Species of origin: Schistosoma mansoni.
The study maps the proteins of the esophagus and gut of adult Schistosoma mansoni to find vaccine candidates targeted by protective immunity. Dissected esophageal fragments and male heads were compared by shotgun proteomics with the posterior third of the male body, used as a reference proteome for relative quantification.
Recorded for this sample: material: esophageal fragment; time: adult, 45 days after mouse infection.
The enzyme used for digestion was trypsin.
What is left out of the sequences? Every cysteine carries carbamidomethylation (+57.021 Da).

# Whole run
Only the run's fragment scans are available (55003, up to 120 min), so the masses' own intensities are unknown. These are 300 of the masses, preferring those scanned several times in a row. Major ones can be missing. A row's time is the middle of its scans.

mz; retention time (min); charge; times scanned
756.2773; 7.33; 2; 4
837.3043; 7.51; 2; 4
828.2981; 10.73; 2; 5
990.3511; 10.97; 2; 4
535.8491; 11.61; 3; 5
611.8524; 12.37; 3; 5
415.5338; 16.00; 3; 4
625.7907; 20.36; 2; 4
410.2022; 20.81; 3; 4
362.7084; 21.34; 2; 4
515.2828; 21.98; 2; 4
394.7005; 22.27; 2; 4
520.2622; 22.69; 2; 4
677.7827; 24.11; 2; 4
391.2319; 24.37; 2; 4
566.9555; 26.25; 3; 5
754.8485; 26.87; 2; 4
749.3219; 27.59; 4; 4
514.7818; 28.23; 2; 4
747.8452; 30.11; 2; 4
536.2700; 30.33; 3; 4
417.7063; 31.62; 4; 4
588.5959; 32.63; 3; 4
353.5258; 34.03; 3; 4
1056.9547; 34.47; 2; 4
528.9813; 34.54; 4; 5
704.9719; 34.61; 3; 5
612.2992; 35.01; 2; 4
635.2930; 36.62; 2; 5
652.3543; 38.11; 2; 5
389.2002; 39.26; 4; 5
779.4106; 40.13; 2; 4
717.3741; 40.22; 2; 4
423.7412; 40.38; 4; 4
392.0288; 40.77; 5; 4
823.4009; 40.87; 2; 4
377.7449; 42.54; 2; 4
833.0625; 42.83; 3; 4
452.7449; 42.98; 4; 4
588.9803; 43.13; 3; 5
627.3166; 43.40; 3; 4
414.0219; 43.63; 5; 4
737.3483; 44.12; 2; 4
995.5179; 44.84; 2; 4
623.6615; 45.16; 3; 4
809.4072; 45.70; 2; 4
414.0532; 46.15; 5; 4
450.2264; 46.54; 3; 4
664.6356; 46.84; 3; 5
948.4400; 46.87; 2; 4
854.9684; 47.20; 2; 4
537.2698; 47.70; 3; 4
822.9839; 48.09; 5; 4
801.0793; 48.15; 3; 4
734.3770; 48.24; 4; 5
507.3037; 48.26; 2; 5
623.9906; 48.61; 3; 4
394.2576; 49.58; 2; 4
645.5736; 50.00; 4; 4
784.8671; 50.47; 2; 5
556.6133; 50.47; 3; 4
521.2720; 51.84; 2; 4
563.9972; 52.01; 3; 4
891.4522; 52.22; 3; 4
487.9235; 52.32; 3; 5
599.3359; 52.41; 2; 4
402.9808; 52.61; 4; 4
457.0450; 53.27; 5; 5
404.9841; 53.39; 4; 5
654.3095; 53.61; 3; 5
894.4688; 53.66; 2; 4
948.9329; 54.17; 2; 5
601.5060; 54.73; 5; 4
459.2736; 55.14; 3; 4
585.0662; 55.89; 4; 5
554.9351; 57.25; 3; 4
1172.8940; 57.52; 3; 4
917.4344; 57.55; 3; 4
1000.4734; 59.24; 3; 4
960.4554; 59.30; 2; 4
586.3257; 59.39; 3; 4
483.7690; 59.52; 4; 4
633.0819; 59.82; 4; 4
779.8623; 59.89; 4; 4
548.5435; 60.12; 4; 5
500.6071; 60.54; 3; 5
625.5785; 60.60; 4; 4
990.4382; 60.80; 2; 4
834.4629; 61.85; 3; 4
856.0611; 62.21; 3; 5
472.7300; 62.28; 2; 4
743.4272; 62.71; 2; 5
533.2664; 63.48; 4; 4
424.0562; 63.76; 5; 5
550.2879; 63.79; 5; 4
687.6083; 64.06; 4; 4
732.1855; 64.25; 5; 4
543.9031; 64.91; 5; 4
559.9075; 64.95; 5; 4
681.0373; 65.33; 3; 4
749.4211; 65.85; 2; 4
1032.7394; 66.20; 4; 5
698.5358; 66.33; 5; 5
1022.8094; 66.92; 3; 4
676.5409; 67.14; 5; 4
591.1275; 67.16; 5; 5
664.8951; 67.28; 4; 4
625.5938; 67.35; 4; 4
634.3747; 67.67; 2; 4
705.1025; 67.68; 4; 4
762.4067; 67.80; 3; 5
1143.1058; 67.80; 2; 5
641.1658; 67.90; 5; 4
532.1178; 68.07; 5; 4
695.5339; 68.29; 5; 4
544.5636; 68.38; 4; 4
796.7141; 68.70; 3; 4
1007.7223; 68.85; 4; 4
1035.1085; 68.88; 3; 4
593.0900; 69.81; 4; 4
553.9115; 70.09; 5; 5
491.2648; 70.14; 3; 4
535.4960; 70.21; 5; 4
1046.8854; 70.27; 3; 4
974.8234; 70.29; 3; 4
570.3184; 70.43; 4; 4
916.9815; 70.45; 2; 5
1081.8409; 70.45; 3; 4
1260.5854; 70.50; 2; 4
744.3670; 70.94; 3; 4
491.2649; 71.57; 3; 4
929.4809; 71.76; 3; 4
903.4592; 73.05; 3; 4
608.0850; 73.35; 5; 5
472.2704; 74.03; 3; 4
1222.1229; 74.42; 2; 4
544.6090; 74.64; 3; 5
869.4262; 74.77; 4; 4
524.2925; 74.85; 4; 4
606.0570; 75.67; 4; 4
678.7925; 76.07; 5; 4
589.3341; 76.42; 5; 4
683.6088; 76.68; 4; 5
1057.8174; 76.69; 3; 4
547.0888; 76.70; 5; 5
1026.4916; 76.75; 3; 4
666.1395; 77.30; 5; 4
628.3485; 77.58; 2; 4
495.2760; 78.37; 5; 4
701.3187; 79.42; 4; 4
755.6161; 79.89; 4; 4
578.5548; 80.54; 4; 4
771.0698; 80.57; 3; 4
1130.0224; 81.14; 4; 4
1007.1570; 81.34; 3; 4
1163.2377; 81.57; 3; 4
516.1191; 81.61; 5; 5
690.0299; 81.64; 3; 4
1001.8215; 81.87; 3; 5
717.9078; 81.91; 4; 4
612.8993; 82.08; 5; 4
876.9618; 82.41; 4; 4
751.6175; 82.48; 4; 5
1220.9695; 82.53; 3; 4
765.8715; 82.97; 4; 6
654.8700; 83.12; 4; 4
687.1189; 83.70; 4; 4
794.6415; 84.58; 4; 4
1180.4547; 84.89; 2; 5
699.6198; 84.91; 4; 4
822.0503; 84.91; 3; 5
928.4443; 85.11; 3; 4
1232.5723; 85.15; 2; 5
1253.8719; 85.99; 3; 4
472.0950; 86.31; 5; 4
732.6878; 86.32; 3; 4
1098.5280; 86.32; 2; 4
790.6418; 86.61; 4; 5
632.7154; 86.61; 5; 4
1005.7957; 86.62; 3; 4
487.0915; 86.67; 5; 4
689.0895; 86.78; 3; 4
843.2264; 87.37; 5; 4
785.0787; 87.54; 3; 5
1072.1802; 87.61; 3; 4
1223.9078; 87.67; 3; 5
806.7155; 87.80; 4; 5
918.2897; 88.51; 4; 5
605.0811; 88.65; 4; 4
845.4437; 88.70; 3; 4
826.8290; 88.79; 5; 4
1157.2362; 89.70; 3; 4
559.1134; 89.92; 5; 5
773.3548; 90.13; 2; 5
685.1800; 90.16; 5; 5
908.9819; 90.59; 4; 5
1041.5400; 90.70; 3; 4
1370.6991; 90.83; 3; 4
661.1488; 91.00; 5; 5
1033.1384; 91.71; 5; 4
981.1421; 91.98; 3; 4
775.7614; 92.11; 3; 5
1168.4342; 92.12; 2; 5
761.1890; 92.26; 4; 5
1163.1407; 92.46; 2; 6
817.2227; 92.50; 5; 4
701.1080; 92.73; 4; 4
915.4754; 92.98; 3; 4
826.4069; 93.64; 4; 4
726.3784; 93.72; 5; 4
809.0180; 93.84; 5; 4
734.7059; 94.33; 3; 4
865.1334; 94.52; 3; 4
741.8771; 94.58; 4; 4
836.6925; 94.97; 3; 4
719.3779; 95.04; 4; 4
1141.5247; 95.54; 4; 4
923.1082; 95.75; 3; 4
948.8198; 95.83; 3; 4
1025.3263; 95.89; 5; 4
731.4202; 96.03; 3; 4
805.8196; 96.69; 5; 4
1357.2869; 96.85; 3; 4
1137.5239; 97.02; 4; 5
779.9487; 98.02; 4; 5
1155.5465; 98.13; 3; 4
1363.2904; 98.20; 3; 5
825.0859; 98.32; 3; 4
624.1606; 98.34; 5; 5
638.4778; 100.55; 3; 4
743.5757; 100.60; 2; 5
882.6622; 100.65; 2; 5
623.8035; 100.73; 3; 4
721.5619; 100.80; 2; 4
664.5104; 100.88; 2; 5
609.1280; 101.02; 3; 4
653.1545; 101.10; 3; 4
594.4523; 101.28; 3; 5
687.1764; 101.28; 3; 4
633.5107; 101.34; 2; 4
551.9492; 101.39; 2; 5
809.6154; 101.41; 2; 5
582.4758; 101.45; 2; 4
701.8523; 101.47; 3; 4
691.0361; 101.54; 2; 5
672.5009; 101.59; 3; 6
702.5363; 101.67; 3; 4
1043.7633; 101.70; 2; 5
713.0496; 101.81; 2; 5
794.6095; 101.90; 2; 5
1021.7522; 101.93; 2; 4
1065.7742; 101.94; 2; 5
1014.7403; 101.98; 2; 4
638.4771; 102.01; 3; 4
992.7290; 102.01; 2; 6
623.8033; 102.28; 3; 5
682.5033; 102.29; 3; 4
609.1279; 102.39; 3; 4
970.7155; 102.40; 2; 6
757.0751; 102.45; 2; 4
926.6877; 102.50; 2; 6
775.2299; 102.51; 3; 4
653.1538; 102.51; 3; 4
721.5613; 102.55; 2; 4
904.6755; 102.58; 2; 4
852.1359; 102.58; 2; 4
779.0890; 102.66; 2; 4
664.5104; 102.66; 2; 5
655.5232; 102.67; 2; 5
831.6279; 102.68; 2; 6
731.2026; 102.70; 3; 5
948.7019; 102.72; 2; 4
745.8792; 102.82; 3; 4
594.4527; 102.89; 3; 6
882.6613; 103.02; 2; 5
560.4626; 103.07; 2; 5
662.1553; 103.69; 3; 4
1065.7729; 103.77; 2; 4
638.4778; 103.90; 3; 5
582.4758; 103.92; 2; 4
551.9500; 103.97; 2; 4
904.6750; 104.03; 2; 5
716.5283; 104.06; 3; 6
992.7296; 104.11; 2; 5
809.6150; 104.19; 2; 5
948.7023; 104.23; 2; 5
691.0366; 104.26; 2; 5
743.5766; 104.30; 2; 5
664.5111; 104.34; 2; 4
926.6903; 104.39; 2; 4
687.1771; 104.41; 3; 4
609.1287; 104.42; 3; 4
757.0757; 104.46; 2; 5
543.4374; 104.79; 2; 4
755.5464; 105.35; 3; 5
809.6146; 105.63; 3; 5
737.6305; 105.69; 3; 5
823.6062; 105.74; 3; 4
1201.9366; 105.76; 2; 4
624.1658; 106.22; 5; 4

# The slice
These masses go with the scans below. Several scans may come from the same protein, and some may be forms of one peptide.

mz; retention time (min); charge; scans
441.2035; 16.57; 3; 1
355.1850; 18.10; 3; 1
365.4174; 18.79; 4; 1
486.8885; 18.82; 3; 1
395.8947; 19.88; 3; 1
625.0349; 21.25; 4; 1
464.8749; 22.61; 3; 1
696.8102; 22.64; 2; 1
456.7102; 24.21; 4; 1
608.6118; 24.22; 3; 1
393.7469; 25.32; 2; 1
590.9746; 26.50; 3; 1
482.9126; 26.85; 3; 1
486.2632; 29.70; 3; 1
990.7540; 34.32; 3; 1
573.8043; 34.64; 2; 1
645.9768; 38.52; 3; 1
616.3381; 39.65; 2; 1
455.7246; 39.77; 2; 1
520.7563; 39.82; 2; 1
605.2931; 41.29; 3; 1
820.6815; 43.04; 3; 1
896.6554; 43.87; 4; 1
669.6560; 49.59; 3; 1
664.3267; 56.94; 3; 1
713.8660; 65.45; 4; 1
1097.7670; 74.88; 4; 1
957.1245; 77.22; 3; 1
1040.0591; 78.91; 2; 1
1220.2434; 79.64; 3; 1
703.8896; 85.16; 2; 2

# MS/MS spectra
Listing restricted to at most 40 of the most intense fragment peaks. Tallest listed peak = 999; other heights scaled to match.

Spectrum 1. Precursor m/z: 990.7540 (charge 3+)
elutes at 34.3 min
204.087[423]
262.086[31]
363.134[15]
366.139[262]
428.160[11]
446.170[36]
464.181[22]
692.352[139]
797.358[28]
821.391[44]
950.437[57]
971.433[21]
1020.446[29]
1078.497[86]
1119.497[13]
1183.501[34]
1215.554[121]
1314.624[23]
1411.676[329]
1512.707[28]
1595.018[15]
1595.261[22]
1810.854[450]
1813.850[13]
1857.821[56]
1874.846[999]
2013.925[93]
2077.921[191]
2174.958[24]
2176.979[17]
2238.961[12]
Assigned peaks:
m/z 692.35: y5
m/z 821.39: y6
m/z 950.44: y7
m/z 1078.50: y8
m/z 1215.55: y9
m/z 1314.62: y10
m/z 1411.68: y11
m/z 262.09: b2
m/z 363.13: b3
m/z 464.18: b4
m/z 797.36: b7
m/z 1183.50: b10
m/z 446.17: b4-H2O
m/z 204.09: HexNAc
m/z 366.14: HexHexNAc
m/z 1874.85: Y0
m/z 2077.92: Y1
Suggested sequence: M[Oxidation]N[Glycan:HexNAc3Hex3]TTPVHQEEPSFWR - probable

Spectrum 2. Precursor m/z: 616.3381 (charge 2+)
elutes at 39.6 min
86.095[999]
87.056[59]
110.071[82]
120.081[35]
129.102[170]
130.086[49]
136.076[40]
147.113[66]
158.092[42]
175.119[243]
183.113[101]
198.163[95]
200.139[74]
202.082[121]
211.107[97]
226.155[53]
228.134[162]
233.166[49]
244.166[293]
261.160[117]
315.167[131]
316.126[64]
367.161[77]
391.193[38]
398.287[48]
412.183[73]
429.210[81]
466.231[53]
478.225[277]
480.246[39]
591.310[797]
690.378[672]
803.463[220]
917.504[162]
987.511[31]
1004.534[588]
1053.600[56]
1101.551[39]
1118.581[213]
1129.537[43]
Assigned peaks:
m/z 175.12: y1
m/z 391.19: y3
m/z 478.23: y4
m/z 591.31: y5
m/z 690.38: y6
m/z 803.46: y7
m/z 917.50: y8
m/z 1004.53: y9
m/z 1118.58: y10
m/z 228.13: b2
m/z 315.17: b3
m/z 429.21: b4
m/z 158.09: y1-NH3
m/z 987.51: y9-NH3
m/z 1101.55: y10-NH3
m/z 211.11: b2-NH3
m/z 412.18: b4-NH3
m/z 200.14: a2
m/z 202.08: int. NS
m/z 316.13: int. NSN
m/z 86.10: imm. L/I
m/z 87.06: imm. N
Suggested sequence: INSNLVLSTDR - confident

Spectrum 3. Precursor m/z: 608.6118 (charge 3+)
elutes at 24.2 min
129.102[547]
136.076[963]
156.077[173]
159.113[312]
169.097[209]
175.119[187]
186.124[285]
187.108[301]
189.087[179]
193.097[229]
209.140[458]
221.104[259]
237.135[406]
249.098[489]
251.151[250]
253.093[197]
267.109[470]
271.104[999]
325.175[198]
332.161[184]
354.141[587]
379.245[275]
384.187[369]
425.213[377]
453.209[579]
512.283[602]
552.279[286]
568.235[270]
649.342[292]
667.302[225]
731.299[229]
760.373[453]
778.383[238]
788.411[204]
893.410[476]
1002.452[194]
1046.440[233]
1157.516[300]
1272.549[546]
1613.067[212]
Assigned peaks:
m/z 271.10: y2
m/z 384.19: y3
m/z 512.28: y4
m/z 649.34: y5
m/z 325.18: y5^2
m/z 778.38: y6
m/z 893.41: y7
m/z 1157.52: y9
m/z 1272.55: y10
m/z 187.11: b2
m/z 453.21: b4
m/z 552.28: b5
m/z 667.30: b6
m/z 1046.44: b9
m/z 253.09: y2-H2O
m/z 760.37: y6-H2O
m/z 169.10: b2-H2O
m/z 159.11: a2
m/z 425.21: a4
m/z 209.14: int. HV-CO
m/z 237.14: int. HV
m/z 249.10: int. EH-H2O
m/z 251.15: int. LH
m/z 267.11: int. EH
m/z 354.14: int. SEH
m/z 379.25: int. HKL
m/z 136.08: imm. Y
Suggested sequence: VSEHVDTYDEHKLHD - confident

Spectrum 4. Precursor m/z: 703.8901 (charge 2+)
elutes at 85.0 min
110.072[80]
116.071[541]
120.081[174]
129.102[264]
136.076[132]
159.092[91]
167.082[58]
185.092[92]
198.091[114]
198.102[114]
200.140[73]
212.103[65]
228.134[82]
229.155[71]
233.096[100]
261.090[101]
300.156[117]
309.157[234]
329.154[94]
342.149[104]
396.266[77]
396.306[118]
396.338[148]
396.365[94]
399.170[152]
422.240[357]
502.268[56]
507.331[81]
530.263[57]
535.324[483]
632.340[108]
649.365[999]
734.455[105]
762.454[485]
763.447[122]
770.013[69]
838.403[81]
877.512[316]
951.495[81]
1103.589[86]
Assigned peaks:
m/z 116.07: y1
m/z 229.16: y2
m/z 877.51: y8
m/z 261.09: b2
m/z 530.26: b5
m/z 838.40: b8
m/z 951.50: b9
m/z 342.15: b3-H2O
m/z 399.17: b4-H2O
m/z 233.10: a2
m/z 502.27: a5
m/z 309.16: int. PPN
m/z 422.24: int. LPPN
m/z 535.32: int. PPNLL
m/z 649.37: int. PPNLLN
Suggested sequence: EMVGLPPNLLNLP - confident

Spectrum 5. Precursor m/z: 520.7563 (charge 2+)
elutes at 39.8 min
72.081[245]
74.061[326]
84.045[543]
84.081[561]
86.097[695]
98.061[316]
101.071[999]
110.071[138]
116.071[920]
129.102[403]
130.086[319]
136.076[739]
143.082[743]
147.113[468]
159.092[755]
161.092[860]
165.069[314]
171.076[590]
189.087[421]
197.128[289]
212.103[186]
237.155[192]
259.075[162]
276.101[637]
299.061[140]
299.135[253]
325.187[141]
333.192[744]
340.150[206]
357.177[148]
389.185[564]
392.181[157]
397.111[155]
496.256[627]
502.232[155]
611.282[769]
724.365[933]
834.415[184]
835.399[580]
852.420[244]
Assigned peaks:
m/z 147.11: y1
m/z 333.19: y2
m/z 496.26: y3
m/z 611.28: y4
m/z 724.37: y5
m/z 852.42: y6
m/z 189.09: b2
m/z 129.10: y1-H2O
m/z 130.09: y1-NH3
m/z 834.42: y6-H2O
m/z 835.40: y6-NH3
m/z 171.08: b2-H2O
m/z 299.14: b3-H2O
m/z 161.09: a2
m/z 357.18: int. QID
m/z 392.18: int. IDY
m/z 74.06: imm. T
m/z 84.05: imm. Q-NH3
m/z 84.08: imm. K-NH3
m/z 86.10: imm. L/I
m/z 101.07: imm. Q
m/z 136.08: imm. Y
m/z 159.09: imm. W
Suggested sequence: STQIDYWK - confident

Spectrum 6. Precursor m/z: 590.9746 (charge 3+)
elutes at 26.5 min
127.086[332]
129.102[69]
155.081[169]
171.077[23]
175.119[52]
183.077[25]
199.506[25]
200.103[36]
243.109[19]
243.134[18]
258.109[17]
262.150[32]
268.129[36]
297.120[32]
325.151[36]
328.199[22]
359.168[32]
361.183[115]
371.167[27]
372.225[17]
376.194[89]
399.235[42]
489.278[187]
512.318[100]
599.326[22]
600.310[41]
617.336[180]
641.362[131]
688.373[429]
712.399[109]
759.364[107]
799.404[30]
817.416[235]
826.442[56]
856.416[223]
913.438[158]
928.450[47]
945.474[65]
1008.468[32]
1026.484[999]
Assigned peaks:
m/z 175.12: y1
m/z 262.15: y2
m/z 376.19: y3
m/z 489.28: y4
m/z 617.34: y5
m/z 688.37: y6
m/z 817.42: y7
m/z 945.47: y8
m/z 328.20: b3
m/z 399.24: b4
m/z 512.32: b5
m/z 641.36: b6
m/z 712.40: b7
m/z 826.44: b8
m/z 359.17: y3-NH3
m/z 599.33: y5-H2O
m/z 600.31: y5-NH3
m/z 799.40: y7-H2O
m/z 928.45: y8-NH3
m/z 200.10: int. QA
m/z 243.11: int. NQ
m/z 243.13: int. LE
m/z 258.11: int. QE
Suggested sequence: KQAALEANQEAQLNSR - confident

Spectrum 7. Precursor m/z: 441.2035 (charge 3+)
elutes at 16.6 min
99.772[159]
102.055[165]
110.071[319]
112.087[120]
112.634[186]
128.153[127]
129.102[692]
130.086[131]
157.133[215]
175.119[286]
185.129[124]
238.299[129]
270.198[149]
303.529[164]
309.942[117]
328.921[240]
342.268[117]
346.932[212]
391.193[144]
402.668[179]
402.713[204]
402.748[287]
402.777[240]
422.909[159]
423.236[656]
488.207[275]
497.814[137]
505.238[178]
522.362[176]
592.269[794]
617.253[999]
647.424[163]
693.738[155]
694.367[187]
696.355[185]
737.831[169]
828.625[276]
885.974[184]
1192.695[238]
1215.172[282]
Assigned peaks:
m/z 175.12: y1
m/z 391.19: y3
m/z 505.24: y4
m/z 592.27: y5
m/z 488.21: b4
m/z 617.25: b5
m/z 102.06: a1
m/z 112.09: imm. R-NH3
Suggested sequence: ERDSELSNSER - confident

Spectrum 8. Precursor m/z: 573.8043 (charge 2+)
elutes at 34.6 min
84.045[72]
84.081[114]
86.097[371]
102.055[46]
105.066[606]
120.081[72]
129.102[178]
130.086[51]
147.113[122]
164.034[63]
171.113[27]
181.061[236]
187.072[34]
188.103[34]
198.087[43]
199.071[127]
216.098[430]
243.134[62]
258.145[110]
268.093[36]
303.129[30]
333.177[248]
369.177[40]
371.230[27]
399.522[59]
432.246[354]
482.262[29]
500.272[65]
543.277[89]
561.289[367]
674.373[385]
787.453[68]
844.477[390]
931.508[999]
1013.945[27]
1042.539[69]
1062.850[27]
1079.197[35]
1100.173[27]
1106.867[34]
Assigned peaks:
m/z 147.11: y1
m/z 333.18: y3
m/z 432.25: y4
m/z 561.29: y5
m/z 674.37: y6
m/z 787.45: y7
m/z 844.48: y8
m/z 931.51: y9
m/z 216.10: b2
m/z 303.13: b3
m/z 129.10: y1-H2O
m/z 130.09: y1-NH3
m/z 258.15: y2-H2O
m/z 543.28: y5-H2O
m/z 1042.54: y10-NH3
m/z 198.09: b2-H2O
m/z 199.07: b2-NH3
m/z 188.10: a2
m/z 171.11: int. GL
m/z 187.07: int. GE
m/z 243.13: int. IE
m/z 371.23: int. SGLI
m/z 84.05: imm. E-H2O
m/z 84.08: imm. K-NH3
m/z 86.10: imm. L/I
m/z 102.06: imm. E
Suggested sequence: SQSGLIEVGEK - confident

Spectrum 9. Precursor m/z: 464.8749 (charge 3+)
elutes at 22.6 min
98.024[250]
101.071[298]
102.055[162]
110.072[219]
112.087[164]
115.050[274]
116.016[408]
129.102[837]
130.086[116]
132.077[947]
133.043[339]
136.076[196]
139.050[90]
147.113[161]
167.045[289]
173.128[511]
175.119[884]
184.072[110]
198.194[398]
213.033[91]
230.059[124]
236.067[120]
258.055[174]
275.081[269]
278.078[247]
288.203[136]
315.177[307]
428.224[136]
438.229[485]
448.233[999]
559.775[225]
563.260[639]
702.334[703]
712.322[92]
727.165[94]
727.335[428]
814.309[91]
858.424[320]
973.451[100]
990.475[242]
Assigned peaks:
m/z 175.12: y1
m/z 288.20: y2
m/z 448.23: y3
m/z 563.26: y4
m/z 438.23: y7^2
m/z 990.48: y8
m/z 559.78: y9^2
m/z 275.08: b2
m/z 702.33: y5-NH3
m/z 858.42: y7-NH3
m/z 973.45: y8-NH3
m/z 258.06: b2-NH3
m/z 428.22: int. DGVR
m/z 101.07: imm. Q
m/z 112.09: imm. R-NH3
m/z 133.04: imm. C(cam)
Suggested sequence: NCQDGVRDCIR - confident

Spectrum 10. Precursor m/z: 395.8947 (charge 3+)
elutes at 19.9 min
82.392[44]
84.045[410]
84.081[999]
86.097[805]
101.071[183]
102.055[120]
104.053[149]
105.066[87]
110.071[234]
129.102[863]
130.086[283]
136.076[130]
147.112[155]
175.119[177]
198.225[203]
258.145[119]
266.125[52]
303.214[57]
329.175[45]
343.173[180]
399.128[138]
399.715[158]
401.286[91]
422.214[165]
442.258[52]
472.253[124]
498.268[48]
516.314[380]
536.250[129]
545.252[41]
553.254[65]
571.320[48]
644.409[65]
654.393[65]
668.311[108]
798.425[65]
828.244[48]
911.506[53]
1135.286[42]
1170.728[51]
Assigned peaks:
m/z 147.11: y1
m/z 442.26: b3
m/z 343.17: b5^2
m/z 798.43: b6
m/z 399.72: b6^2
m/z 911.51: b7
m/z 129.10: y1-H2O
m/z 130.09: y1-NH3
m/z 258.15: y2-NH3
m/z 668.31: b5-NH3
m/z 84.05: imm. E-H2O
m/z 84.08: imm. K-NH3
m/z 86.10: imm. L/I
m/z 101.07: imm. Q
m/z 102.06: imm. E
Suggested sequence: RRENELIQK - confident

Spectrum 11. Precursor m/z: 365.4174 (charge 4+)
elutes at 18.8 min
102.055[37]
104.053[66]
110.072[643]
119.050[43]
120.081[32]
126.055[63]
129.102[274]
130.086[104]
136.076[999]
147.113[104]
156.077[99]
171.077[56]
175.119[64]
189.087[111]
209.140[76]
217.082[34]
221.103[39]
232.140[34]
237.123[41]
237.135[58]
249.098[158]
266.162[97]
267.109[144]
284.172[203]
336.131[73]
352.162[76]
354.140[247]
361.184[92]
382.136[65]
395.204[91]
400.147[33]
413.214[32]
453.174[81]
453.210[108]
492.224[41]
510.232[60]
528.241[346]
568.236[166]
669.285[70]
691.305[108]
Against scan 3, the neutral mass is about 365.17 Da lighter. Recurring here: that scan's b4. Moved by the same mass: scan 3's y4 to 147.11 (y1 here), y5 to 284.17 (y2 here), y6 to 413.21 (y3 here), y7 to 528.24 (y4 here).
Assigned peaks:
m/z 147.11: y1
m/z 284.17: y2
m/z 413.21: y3
m/z 528.24: y4
m/z 691.31: y5
m/z 453.21: b4
m/z 129.10: y1-H2O
m/z 130.09: y1-NH3
m/z 266.16: y2-H2O
m/z 395.20: y3-H2O
m/z 510.23: y4-H2O
m/z 189.09: int. SE-CO
m/z 209.14: int. HV-CO
m/z 217.08: int. SE
m/z 237.14: int. HV
m/z 249.10: int. EH-H2O
m/z 267.11: int. EH
m/z 336.13: int. SEH-H2O
m/z 352.16: int. HVD
m/z 354.14: int. SEH
m/z 382.14: int. DEH
m/z 102.06: imm. E
m/z 110.07: imm. H
m/z 136.08: imm. Y
Suggested sequence: VSEHVDTYDEHK - confident

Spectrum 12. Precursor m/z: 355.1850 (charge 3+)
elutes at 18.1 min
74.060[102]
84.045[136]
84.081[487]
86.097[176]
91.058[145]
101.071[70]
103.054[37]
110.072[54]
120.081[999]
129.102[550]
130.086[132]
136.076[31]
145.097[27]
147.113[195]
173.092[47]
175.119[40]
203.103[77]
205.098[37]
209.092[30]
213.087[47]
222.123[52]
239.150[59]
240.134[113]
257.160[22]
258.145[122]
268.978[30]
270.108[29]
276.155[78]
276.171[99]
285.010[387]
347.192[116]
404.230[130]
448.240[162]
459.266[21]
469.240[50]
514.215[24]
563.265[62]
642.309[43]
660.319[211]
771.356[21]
Assigned peaks:
m/z 147.11: y1
m/z 74.06: y1^2
m/z 276.16: y2
m/z 347.19: y3
m/z 448.24: y4
m/z 563.27: y5
m/z 660.32: y6
m/z 276.17: b2
m/z 404.23: b3
m/z 129.10: y1-H2O
m/z 130.09: y1-NH3
m/z 258.15: y2-H2O
m/z 642.31: y6-H2O
m/z 145.10: int. TA-CO
m/z 173.09: int. TA
m/z 213.09: int. PD
m/z 257.16: int. KQ
m/z 469.24: int. KQPD
m/z 514.22: int. PDTAE
m/z 84.05: imm. E-H2O
m/z 84.08: imm. K-NH3
m/z 101.07: imm. Q
m/z 120.08: imm. F
Suggested sequence: FKQPDTAEK - confident

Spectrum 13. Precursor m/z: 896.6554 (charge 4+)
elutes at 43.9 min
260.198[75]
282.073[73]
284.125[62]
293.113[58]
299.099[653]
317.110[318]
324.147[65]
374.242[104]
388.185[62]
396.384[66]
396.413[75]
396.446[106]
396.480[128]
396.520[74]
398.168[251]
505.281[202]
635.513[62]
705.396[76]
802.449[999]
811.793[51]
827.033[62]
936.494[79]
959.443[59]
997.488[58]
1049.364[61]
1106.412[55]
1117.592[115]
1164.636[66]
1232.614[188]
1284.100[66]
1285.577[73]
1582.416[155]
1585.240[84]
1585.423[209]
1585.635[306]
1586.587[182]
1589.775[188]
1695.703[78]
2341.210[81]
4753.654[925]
Assigned peaks:
m/z 260.20: y2
m/z 374.24: y3
m/z 505.28: y4
m/z 705.40: y6
m/z 802.45: y7
m/z 1117.59: y10
m/z 1232.61: y11
m/z 1589.78: y15
m/z 317.11: b3
m/z 299.10: b3-H2O
m/z 398.17: b4-H2O
m/z 388.19: int. GKDS
Suggested sequence: NDSVEGEDATTEESKESSVN[Deamidated]GGKDSEVPTVMNLK - probable

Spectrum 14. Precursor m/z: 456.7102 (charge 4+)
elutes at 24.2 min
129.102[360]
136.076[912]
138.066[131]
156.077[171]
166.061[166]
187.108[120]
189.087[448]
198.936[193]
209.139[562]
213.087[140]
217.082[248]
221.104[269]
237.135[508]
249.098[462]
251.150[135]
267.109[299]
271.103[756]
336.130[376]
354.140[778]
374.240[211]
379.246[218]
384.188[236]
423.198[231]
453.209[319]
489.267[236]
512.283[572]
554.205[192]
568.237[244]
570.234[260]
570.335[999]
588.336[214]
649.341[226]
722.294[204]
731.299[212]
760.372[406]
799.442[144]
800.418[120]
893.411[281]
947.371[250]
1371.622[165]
Same neutral mass as scan 3, at another charge and at about the same time. Shared peaks include scan 3's b2, b4, y2, y3, y4, y5 and y7.
Assigned peaks:
m/z 271.10: y2
m/z 384.19: y3
m/z 512.28: y4
m/z 649.34: y5
m/z 893.41: y7
m/z 1371.62: y11
m/z 187.11: b2
m/z 453.21: b4
m/z 760.37: y6-H2O
m/z 336.13: int. SEH-H2O
m/z 354.14: int. SEH
m/z 379.25: int. HKL
m/z 136.08: imm. Y
Suggested sequence: VSEHVDTYDEHKLHD - confident

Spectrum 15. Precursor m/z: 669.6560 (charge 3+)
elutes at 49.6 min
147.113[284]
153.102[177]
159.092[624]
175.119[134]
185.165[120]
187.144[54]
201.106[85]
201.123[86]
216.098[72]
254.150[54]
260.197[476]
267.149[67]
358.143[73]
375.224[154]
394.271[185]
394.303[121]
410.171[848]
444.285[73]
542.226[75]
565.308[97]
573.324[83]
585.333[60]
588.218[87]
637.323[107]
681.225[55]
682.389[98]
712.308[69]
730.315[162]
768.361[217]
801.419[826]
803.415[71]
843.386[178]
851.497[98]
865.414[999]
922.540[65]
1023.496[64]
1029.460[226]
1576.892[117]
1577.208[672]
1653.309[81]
Assigned peaks:
m/z 147.11: y1
m/z 260.20: y2
m/z 637.32: y5
m/z 768.36: y6
m/z 865.41: y7
m/z 843.39: b8
m/z 1029.46: b9
m/z 444.29: y4-CH4SO
m/z 573.32: y5-CH4SO
m/z 801.42: y7-CH4SO
m/z 358.14: int. PME
m/z 159.09: imm. W
Suggested sequence: EAVKENDGWIPMETM[Oxidation]IK - probable

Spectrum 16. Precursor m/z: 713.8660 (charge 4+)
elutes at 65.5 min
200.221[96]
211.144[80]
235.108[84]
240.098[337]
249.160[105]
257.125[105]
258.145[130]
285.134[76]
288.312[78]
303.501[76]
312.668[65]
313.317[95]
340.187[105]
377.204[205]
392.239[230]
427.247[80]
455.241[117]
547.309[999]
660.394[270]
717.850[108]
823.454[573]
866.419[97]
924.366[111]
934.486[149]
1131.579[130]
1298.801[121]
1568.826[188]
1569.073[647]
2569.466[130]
Assigned peaks:
m/z 377.20: y3
m/z 547.31: y5
m/z 660.39: y6
m/z 823.45: y7
m/z 455.24: b4
m/z 258.15: y2-H2O
m/z 934.49: y8-NH3
m/z 427.25: a4
m/z 211.14: int. PL
m/z 257.13: int. QQ
m/z 285.13: int. FH
m/z 340.19: int. PLE
Suggested sequence: GLFHFDNSYRPVPLEQQYIGITEK selected as M+1 - possible; else GLFHFDN[Deamidated]SYRPVPLEQQYIGITEK - unlikely
The 1 Da shift has two readings: isotope or deamidation.

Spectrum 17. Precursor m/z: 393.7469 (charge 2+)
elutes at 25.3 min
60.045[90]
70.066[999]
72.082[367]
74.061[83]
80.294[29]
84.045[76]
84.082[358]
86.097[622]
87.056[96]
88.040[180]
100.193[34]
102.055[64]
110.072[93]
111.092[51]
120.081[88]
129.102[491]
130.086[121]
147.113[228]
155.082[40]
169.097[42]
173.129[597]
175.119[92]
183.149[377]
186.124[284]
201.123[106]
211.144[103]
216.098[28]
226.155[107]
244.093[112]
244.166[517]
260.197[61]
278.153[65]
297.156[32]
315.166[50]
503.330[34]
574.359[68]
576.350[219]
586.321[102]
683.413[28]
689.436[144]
Assigned peaks:
m/z 147.11: y1
m/z 244.17: y2
m/z 576.35: y5
m/z 689.44: y6
m/z 211.14: b2
m/z 129.10: y1-H2O
m/z 130.09: y1-NH3
m/z 226.16: y2-H2O
m/z 183.15: a2
m/z 186.12: int. GK
m/z 70.07: imm. P
m/z 84.08: imm. K-NH3
m/z 86.10: imm. L/I
m/z 120.08: imm. F
Suggested sequence: PLFGKPK - probable

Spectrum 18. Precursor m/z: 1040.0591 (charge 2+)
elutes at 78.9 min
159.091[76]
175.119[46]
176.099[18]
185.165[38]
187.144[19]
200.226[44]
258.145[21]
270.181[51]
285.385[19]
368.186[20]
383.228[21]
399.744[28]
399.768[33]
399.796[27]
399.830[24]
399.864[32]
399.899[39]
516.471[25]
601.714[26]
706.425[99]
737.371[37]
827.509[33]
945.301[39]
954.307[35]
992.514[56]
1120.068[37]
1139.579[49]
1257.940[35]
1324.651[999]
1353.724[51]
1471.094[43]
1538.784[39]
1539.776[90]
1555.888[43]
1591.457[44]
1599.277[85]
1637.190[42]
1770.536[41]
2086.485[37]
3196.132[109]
Assigned peaks:
m/z 175.12: y1
m/z 706.43: y6
m/z 1324.65: y11
m/z 1538.78: y13
m/z 270.18: b3
m/z 185.17: a2
m/z 258.15: int. GLS
m/z 383.23: int. ATLP
Suggested sequence: LVGLSATLPNYEDVATFLR - probable

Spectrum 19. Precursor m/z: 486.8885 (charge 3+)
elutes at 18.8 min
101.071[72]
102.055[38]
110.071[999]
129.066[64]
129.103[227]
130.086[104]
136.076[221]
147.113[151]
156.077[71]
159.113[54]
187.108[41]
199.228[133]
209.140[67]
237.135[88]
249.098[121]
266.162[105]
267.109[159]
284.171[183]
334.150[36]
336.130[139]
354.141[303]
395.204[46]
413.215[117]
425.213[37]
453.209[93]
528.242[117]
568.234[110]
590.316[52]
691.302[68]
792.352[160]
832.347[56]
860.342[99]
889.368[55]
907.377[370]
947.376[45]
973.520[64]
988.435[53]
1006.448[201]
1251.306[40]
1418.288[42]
The same neutral mass as scan 11, at another charge and at about the same time. Shared peaks include that scan's b4, y1, y2, y3, y4 and y5.
Assigned peaks:
m/z 147.11: y1
m/z 284.17: y2
m/z 413.22: y3
m/z 528.24: y4
m/z 691.30: y5
m/z 792.35: y6
m/z 907.38: y7
m/z 1006.45: y8
m/z 187.11: b2
m/z 453.21: b4
m/z 129.10: y1-H2O
m/z 130.09: y1-NH3
m/z 266.16: y2-H2O
m/z 395.20: y3-H2O
m/z 889.37: y7-H2O
m/z 988.44: y8-H2O
m/z 159.11: a2
m/z 425.21: a4
m/z 209.14: int. HV-CO
m/z 237.14: int. HV
m/z 249.10: int. EH-H2O
m/z 267.11: int. EH
m/z 336.13: int. SEH-H2O
m/z 354.14: int. SEH
m/z 102.06: imm. E
m/z 110.07: imm. H
m/z 136.08: imm. Y
Suggested sequence: VSEHVDTYDEHK - confident

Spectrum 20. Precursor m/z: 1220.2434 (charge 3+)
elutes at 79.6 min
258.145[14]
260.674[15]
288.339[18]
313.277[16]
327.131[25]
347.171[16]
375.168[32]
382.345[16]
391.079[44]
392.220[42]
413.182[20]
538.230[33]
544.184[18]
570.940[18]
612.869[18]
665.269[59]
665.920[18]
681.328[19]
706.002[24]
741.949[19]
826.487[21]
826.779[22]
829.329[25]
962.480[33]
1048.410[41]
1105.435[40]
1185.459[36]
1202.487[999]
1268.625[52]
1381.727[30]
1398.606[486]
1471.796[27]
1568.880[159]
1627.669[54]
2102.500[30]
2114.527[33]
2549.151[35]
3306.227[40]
Assigned peaks:
m/z 665.27: y5
m/z 1048.41: y8
m/z 1105.44: y9
m/z 1202.49: y10
m/z 1398.61: y12
m/z 1627.67: y14
m/z 1268.63: b13
m/z 1381.73: b14
m/z 1185.46: y10-NH3
m/z 258.15: int. GIS
m/z 327.13: int. YY
m/z 375.17: int. CTL
m/z 413.18: int. PWE
m/z 538.23: int. LYCT
Suggested sequence: AVGISPWEGAQTALYCTLINDPVPGGYYSNCER - probable

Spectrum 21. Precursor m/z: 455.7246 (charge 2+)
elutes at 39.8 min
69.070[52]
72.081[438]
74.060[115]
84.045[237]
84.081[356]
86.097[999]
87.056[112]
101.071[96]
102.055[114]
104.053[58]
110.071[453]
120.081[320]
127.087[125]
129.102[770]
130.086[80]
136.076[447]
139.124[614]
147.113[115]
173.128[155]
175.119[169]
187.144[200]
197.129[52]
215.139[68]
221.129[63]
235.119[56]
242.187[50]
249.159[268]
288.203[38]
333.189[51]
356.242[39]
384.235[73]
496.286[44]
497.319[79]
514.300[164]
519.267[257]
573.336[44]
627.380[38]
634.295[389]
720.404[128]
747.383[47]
Assigned peaks:
m/z 175.12: y1
m/z 333.19: y3
m/z 519.27: y4
m/z 634.30: y5
m/z 747.38: y6
m/z 249.16: a2
m/z 86.10: imm. L/I
m/z 136.08: imm. Y
Suggested sequence: YIDWASR - probable

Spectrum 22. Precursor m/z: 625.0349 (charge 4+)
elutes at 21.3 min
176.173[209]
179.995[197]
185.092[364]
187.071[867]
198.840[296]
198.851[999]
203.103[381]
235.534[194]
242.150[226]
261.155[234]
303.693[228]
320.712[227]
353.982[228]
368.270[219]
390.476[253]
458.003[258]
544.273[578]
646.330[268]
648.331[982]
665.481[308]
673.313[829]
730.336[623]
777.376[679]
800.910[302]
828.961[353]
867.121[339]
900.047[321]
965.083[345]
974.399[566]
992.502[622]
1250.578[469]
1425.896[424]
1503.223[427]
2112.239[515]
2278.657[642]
Assigned peaks:
m/z 261.16: y3
m/z 648.33: y7
m/z 777.38: y8
m/z 992.50: y10
m/z 1250.58: y12
m/z 544.27: b5
m/z 673.31: b6
m/z 730.34: b7
m/z 974.40: b9
Suggested sequence: KNDSVEGEDATTEESKESSVNGGK - probable

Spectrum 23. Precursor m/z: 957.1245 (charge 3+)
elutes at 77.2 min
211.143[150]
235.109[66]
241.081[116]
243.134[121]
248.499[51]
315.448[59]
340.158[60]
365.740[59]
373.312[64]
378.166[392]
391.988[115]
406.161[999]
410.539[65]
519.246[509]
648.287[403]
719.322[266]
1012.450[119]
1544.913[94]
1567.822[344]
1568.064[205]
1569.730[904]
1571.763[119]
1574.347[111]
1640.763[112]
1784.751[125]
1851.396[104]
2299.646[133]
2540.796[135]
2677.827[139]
Assigned peaks:
m/z 1012.45: y9
m/z 1569.73: y14
m/z 1640.76: y15
m/z 406.16: b3
m/z 519.25: b4
m/z 648.29: b5
m/z 719.32: b6
m/z 241.08: b2-H2O
m/z 378.17: a3
m/z 211.14: int. PL
m/z 243.13: int. IE
Suggested sequence: [Acetyl]-TDFIEAVSNPLAPDVFVGHGDFTNHK - probable

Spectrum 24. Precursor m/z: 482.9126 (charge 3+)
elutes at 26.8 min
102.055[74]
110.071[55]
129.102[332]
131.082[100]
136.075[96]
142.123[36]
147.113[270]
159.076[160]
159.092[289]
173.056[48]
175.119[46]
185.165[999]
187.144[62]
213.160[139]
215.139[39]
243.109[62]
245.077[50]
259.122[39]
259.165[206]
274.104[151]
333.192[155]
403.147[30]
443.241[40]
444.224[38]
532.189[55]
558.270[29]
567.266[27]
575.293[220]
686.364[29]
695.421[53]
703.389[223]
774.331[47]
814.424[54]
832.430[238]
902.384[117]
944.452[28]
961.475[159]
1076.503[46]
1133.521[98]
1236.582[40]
Assigned peaks:
m/z 147.11: y1
m/z 333.19: y2
m/z 575.29: y4
m/z 703.39: y5
m/z 832.43: y6
m/z 961.48: y7
m/z 1076.50: y8
m/z 1133.52: y9
m/z 567.27: y9^2
m/z 213.16: b2
m/z 129.10: y1-H2O
m/z 443.24: y3-H2O
m/z 444.22: y3-NH3
m/z 558.27: y4-NH3
m/z 686.36: y5-NH3
m/z 814.42: y6-H2O
m/z 944.45: y7-NH3
m/z 185.17: a2
m/z 131.08: int. TG-CO
m/z 159.08: int. TG
m/z 173.06: int. GD
m/z 187.14: int. IT-CO
m/z 215.14: int. IT
m/z 243.11: int. NQ
m/z 245.08: int. DE
m/z 274.10: int. TGD
m/z 403.15: int. TGDE
m/z 102.06: imm. E
m/z 159.09: imm. W
Suggested sequence: VITGDEEKNQWK - confident

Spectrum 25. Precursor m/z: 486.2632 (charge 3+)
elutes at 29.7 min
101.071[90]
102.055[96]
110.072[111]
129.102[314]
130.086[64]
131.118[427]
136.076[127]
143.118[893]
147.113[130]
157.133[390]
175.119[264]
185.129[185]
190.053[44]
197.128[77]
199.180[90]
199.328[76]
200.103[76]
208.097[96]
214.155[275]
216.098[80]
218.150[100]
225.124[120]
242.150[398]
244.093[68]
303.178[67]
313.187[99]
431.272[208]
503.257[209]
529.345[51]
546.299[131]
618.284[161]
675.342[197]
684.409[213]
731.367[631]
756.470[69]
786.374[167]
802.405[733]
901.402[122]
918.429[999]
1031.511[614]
Assigned peaks:
m/z 175.12: y1
m/z 303.18: y2
m/z 431.27: y3
m/z 546.30: y4
m/z 675.34: y5
m/z 918.43: y7
m/z 1031.51: y8
m/z 242.15: b2
m/z 313.19: b3
m/z 786.37: y6-NH3
m/z 901.40: y7-NH3
m/z 225.12: b2-NH3
m/z 214.16: a2
m/z 101.07: imm. Q
m/z 102.06: imm. E
Suggested sequence: LQAIIDQEDKQR - confident

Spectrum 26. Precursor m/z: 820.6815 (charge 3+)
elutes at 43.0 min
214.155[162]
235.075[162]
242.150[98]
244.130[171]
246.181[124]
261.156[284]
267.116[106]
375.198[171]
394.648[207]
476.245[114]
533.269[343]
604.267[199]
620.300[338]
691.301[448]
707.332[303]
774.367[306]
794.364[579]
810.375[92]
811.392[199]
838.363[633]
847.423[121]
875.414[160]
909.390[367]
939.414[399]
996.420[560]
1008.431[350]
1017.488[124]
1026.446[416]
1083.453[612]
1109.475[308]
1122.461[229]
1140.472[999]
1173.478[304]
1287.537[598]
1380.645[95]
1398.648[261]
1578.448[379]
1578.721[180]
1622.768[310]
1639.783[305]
Assigned peaks:
m/z 261.16: y2
m/z 375.20: y3
m/z 476.25: y4
m/z 533.27: y5
m/z 620.30: y6
m/z 707.33: y7
m/z 794.36: y8
m/z 909.39: y9
m/z 996.42: y10
m/z 1083.45: y11
m/z 1140.47: y12
m/z 1287.54: y13
m/z 604.27: b4
m/z 691.30: b5
m/z 838.36: b6
m/z 939.41: b7
m/z 1026.45: b8
m/z 1173.48: b9
m/z 244.13: y2-NH3
m/z 1122.46: y12-H2O
m/z 774.37: b6-CH4SO
m/z 875.41: b7-CH4SO
m/z 1008.43: b8-H2O
m/z 1109.48: b9-CH4SO
m/z 810.38: a6
m/z 235.08: int. SM[Oxidation]
Suggested sequence: RM[Oxidation]WNSFTSM[Oxidation]FGSSDSSSGTNNK - confident

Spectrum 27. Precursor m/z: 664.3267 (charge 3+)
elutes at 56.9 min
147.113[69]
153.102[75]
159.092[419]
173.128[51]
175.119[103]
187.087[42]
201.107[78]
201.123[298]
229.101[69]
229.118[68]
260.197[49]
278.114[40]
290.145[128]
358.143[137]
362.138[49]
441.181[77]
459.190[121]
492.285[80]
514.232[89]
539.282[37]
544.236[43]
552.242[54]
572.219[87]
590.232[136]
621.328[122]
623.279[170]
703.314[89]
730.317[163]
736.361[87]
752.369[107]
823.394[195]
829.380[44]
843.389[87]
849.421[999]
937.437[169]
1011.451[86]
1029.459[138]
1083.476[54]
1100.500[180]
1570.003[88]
Relative to scan 15, this peptide measures about 15.99 Da lighter. Recurring here: that scan's b8, b9, y1 and y2. Shifted by that mass: that scan's y5 to 621.33, y6 to 752.37, y7 to 849.42.
Assigned peaks:
m/z 147.11: y1
m/z 260.20: y2
m/z 492.29: y4
m/z 621.33: y5
m/z 752.37: y6
m/z 849.42: y7
m/z 843.39: b8
m/z 1029.46: b9
m/z 539.28: b5-H2O
m/z 1011.45: b9-H2O
m/z 201.11: int. PM-CO
m/z 229.10: int. PM
m/z 358.14: int. PME
m/z 362.14: int. MET
m/z 459.19: int. PMET
m/z 590.23: int. PMETM
m/z 703.31: int. PMETMI
m/z 159.09: imm. W
Suggested sequence: EAVKENDGWIPMETMIK - confident

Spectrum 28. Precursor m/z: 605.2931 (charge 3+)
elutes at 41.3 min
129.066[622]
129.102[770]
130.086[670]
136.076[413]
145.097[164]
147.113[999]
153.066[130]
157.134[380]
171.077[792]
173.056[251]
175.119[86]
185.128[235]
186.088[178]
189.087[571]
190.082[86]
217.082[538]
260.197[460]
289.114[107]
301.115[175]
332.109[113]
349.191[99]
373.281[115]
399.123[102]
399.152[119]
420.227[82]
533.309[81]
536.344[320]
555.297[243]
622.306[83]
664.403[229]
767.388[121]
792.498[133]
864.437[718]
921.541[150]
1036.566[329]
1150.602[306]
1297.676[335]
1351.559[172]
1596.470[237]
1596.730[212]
Assigned peaks:
m/z 147.11: y1
m/z 260.20: y2
m/z 373.28: y3
m/z 536.34: y4
m/z 664.40: y5
m/z 792.50: y6
m/z 921.54: y7
m/z 1036.57: y8
m/z 1150.60: y9
m/z 1297.68: y10
m/z 217.08: b2
m/z 332.11: b3
m/z 129.10: y1-H2O
m/z 130.09: y1-NH3
m/z 189.09: a2
m/z 173.06: int. DG
m/z 186.09: int. GQ
m/z 301.12: int. DGQ
m/z 420.23: int. KQY
m/z 533.31: int. KQYL
m/z 136.08: imm. Y
Suggested sequence: TDDGQFNDEKQYLIK - confident

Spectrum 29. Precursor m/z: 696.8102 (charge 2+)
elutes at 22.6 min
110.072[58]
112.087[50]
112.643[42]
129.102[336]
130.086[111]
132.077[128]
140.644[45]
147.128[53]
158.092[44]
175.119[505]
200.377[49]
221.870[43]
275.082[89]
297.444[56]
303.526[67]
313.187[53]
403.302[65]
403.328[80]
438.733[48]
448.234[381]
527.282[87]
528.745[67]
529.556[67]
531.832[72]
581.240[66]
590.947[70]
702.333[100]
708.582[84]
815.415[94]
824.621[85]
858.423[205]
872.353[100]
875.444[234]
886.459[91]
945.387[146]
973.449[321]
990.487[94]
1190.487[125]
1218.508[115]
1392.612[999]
The same neutral mass as scan 9, at another charge and at about the same time. Shared peaks include scan 9's b2, y1, y3 and y8.
Assigned peaks:
m/z 175.12: y1
m/z 448.23: y3
m/z 875.44: y7
m/z 990.49: y8
m/z 275.08: b2
m/z 945.39: b8
m/z 1218.51: b10
m/z 158.09: y1-NH3
m/z 702.33: y5-NH3
m/z 858.42: y7-NH3
m/z 973.45: y8-NH3
m/z 1392.61: precursor
m/z 112.09: imm. R-NH3
Suggested sequence: NCQDGVRDCIR - confident

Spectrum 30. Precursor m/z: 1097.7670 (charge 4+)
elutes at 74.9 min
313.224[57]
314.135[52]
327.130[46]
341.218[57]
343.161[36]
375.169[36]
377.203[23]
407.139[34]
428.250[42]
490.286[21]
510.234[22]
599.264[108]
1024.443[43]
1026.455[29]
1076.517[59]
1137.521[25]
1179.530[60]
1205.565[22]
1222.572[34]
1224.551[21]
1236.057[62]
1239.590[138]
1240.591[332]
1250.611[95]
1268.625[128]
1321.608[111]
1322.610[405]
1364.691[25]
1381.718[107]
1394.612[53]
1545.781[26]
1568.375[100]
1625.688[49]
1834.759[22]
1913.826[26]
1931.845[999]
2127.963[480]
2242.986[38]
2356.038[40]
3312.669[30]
Relative to scan 20, this peptide measures about 729.33 Da heavier. Shared peaks include scan 20's b13 and b14. Moved by the same mass: scan 20's y5 to 1394.61 (y11 here), y10 to 1931.85 (y16 here), y12 to 2127.96 (y18 here).
Assigned peaks:
m/z 377.20: y3
m/z 490.29: y4
m/z 1394.61: y11
m/z 1931.85: y16
m/z 2127.96: y18
m/z 2242.99: y19
m/z 341.22: b4
m/z 428.25: b5
m/z 1268.63: b13
m/z 1381.72: b14
m/z 1913.83: y16-H2O
m/z 1250.61: b13-H2O
m/z 1364.69: b14-NH3
m/z 313.22: a4
m/z 327.13: int. NDP
m/z 343.16: int. IND
m/z 375.17: int. CTL
Suggested sequence: AVGISPWEGAQTALYCTLINDPVPGGYYSNCEREELTEK - probable

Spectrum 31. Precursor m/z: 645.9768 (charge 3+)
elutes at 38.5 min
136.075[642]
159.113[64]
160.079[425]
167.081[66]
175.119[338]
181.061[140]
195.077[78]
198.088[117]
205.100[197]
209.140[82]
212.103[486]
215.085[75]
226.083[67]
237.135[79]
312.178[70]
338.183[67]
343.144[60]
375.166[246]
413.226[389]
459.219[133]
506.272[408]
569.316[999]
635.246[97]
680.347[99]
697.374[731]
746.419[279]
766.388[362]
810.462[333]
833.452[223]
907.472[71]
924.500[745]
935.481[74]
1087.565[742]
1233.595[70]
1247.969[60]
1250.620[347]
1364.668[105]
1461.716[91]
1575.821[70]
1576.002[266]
Assigned peaks:
m/z 175.12: y1
m/z 312.18: y2
m/z 413.23: y3
m/z 569.32: y5
m/z 697.37: y6
m/z 810.46: y7
m/z 924.50: y8
m/z 1087.57: y9
m/z 1250.62: y10
m/z 1364.67: y11
m/z 1461.72: y12
m/z 680.35: y6-NH3
m/z 907.47: y8-NH3
m/z 1233.60: y10-NH3
m/z 215.09: b2-H2O
m/z 343.14: b3-H2O
m/z 205.10: a2
m/z 212.10: int. NP
m/z 338.18: int. VTH
m/z 375.17: int. PNY
m/z 136.08: imm. Y
Suggested sequence: MTQNPNYYNLQGVTHR - confident

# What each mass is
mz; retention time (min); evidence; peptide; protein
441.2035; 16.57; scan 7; ERDSELSNSER; Calcium-binding protein 39-like (G4VB16)
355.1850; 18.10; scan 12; FKQPDTAEK; Lupus la ribonucleoprotein, putative (C4QIH2)
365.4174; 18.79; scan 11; VSEHVDTYDEHK; SmKK7 (G4VTQ0)
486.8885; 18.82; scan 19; VSEHVDTYDEHK; SmKK7 (G4VTQ0)
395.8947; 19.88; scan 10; RRENELIQK; Serine/arginine repetitive matrix protein 2 (A0A5K4F856)
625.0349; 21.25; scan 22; KNDSVEGEDATTEESKESSVNGGK; Lupus la ribonucleoprotein, putative (C4QIH2)
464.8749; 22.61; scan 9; NCQDGVRDCIR; SmKK7 (G4VTQ0)
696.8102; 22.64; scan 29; NCQDGVRDCIR; SmKK7 (G4VTQ0)
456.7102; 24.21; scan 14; VSEHVDTYDEHKLHD; SmKK7 (G4VTQ0)
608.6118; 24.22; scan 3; VSEHVDTYDEHKLHD; SmKK7 (G4VTQ0)
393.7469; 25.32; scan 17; PLFGKPK; Calcium-binding protein 39-like (G4VB16)
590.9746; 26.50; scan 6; KQAALEANQEAQLNSR; Lupus la ribonucleoprotein, putative (C4QIH2)
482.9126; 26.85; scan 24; VITGDEEKNQWK; Lupus la ribonucleoprotein, putative (C4QIH2)
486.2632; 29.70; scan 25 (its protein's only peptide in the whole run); LQAIIDQEDKQR; Ribosome biogenesis regulatory protein (A0A5K4F957) (rests on one peptide)
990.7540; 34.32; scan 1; M[Oxidation]N[Glycan:HexNAc3Hex3]TTPVHQEEPSFWR; MEG-8 family (G4VLP3)
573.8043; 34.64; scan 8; SQSGLIEVGEK; Lupus la ribonucleoprotein, putative (C4QIH2)
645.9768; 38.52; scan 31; MTQNPNYYNLQGVTHR; U5 small nuclear ribonucleoprotein 200 kDa helicase (A0A3Q0KK47)
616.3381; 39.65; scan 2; INSNLVLSTDR; U5 small nuclear ribonucleoprotein 200 kDa helicase (A0A3Q0KK47)
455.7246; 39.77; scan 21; YIDWASR; U5 small nuclear ribonucleoprotein 200 kDa helicase (A0A3Q0KK47)
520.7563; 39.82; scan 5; STQIDYWK; Lupus la ribonucleoprotein, putative (C4QIH2)
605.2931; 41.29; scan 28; TDDGQFNDEKQYLIK; Calcium-binding protein 39-like (G4VB16)
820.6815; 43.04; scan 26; RM[Oxidation]WNSFTSM[Oxidation]FGSSDSSSGTNNK; MEG-8 family (G4VLP3)
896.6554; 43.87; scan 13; NDSVEGEDATTEESKESSVN[Deamidated]GGKDSEVPTVMNLK; Lupus la ribonucleoprotein, putative (C4QIH2)
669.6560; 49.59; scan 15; EAVKENDGWIPMETM[Oxidation]IK; Lupus la ribonucleoprotein, putative (C4QIH2)
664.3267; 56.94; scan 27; EAVKENDGWIPMETMIK; Lupus la ribonucleoprotein, putative (C4QIH2)
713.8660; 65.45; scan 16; GLFHFDNSYRPVPLEQQYIGITEK selected as M+1 (only a guess); U5 small nuclear ribonucleoprotein 200 kDa helicase (A0A3Q0KK47), if the peptide is right
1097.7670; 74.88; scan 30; AVGISPWEGAQTALYCTLINDPVPGGYYSNCEREELTEK; Short chain dehydrogenase,putative (A0A3Q0KIE2)
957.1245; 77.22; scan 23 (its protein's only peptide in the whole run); [Acetyl]-TDFIEAVSNPLAPDVFVGHGDFTNHK; Red protein (Ik factor) (Cytokine ik), putative (G4LXH6) (rests on one peptide)
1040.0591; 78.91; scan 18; LVGLSATLPNYEDVATFLR; U5 small nuclear ribonucleoprotein 200 kDa helicase (A0A3Q0KK47)
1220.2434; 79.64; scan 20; AVGISPWEGAQTALYCTLINDPVPGGYYSNCER; Short chain dehydrogenase,putative (A0A3Q0KIE2)
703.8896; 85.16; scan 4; EMVGLPPNLLNLP; Short chain dehydrogenase,putative (A0A3Q0KIE2)

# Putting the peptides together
- Scans 1 and 26: 2 peptides of MEG-8 family (G4VLP3). These scans cover residues 38-74 of its 140 residues.
- Scans 2, 18, 21 and 31: 4 peptides of U5 small nuclear ribonucleoprotein 200 kDa helicase (A0A3Q0KK47). These scans cover residues 15-25, 672-690, 1428-1434 and 1823-1838 of its 2211 residues. Scan 16 may belong here too.
- Scans 3, 9, 11, 14, 19 and 29: 3 peptides of SmKK7 (G4VTQ0). These scans cover residues 50-60 and 65-79 of its 79 residues.
- Scans 4, 20 and 30: 3 peptides of Short chain dehydrogenase,putative (A0A3Q0KIE2). These scans cover residues 256-294 and 310-322 of its 322 residues.
- Scans 5, 6, 8, 12, 13, 15, 22, 24 and 27: 8 peptides of Lupus la ribonucleoprotein, putative (C4QIH2). These scans cover residues 32-48, 69-79, 178-185, 201-216, 234-268, 297-305 and 330-341 of its 372 residues.
- Scans 7, 17 and 28: 3 peptides of Calcium-binding protein 39-like (G4VB16). These scans cover residues 2-8, 64-74 and 328-342 of its 359 residues.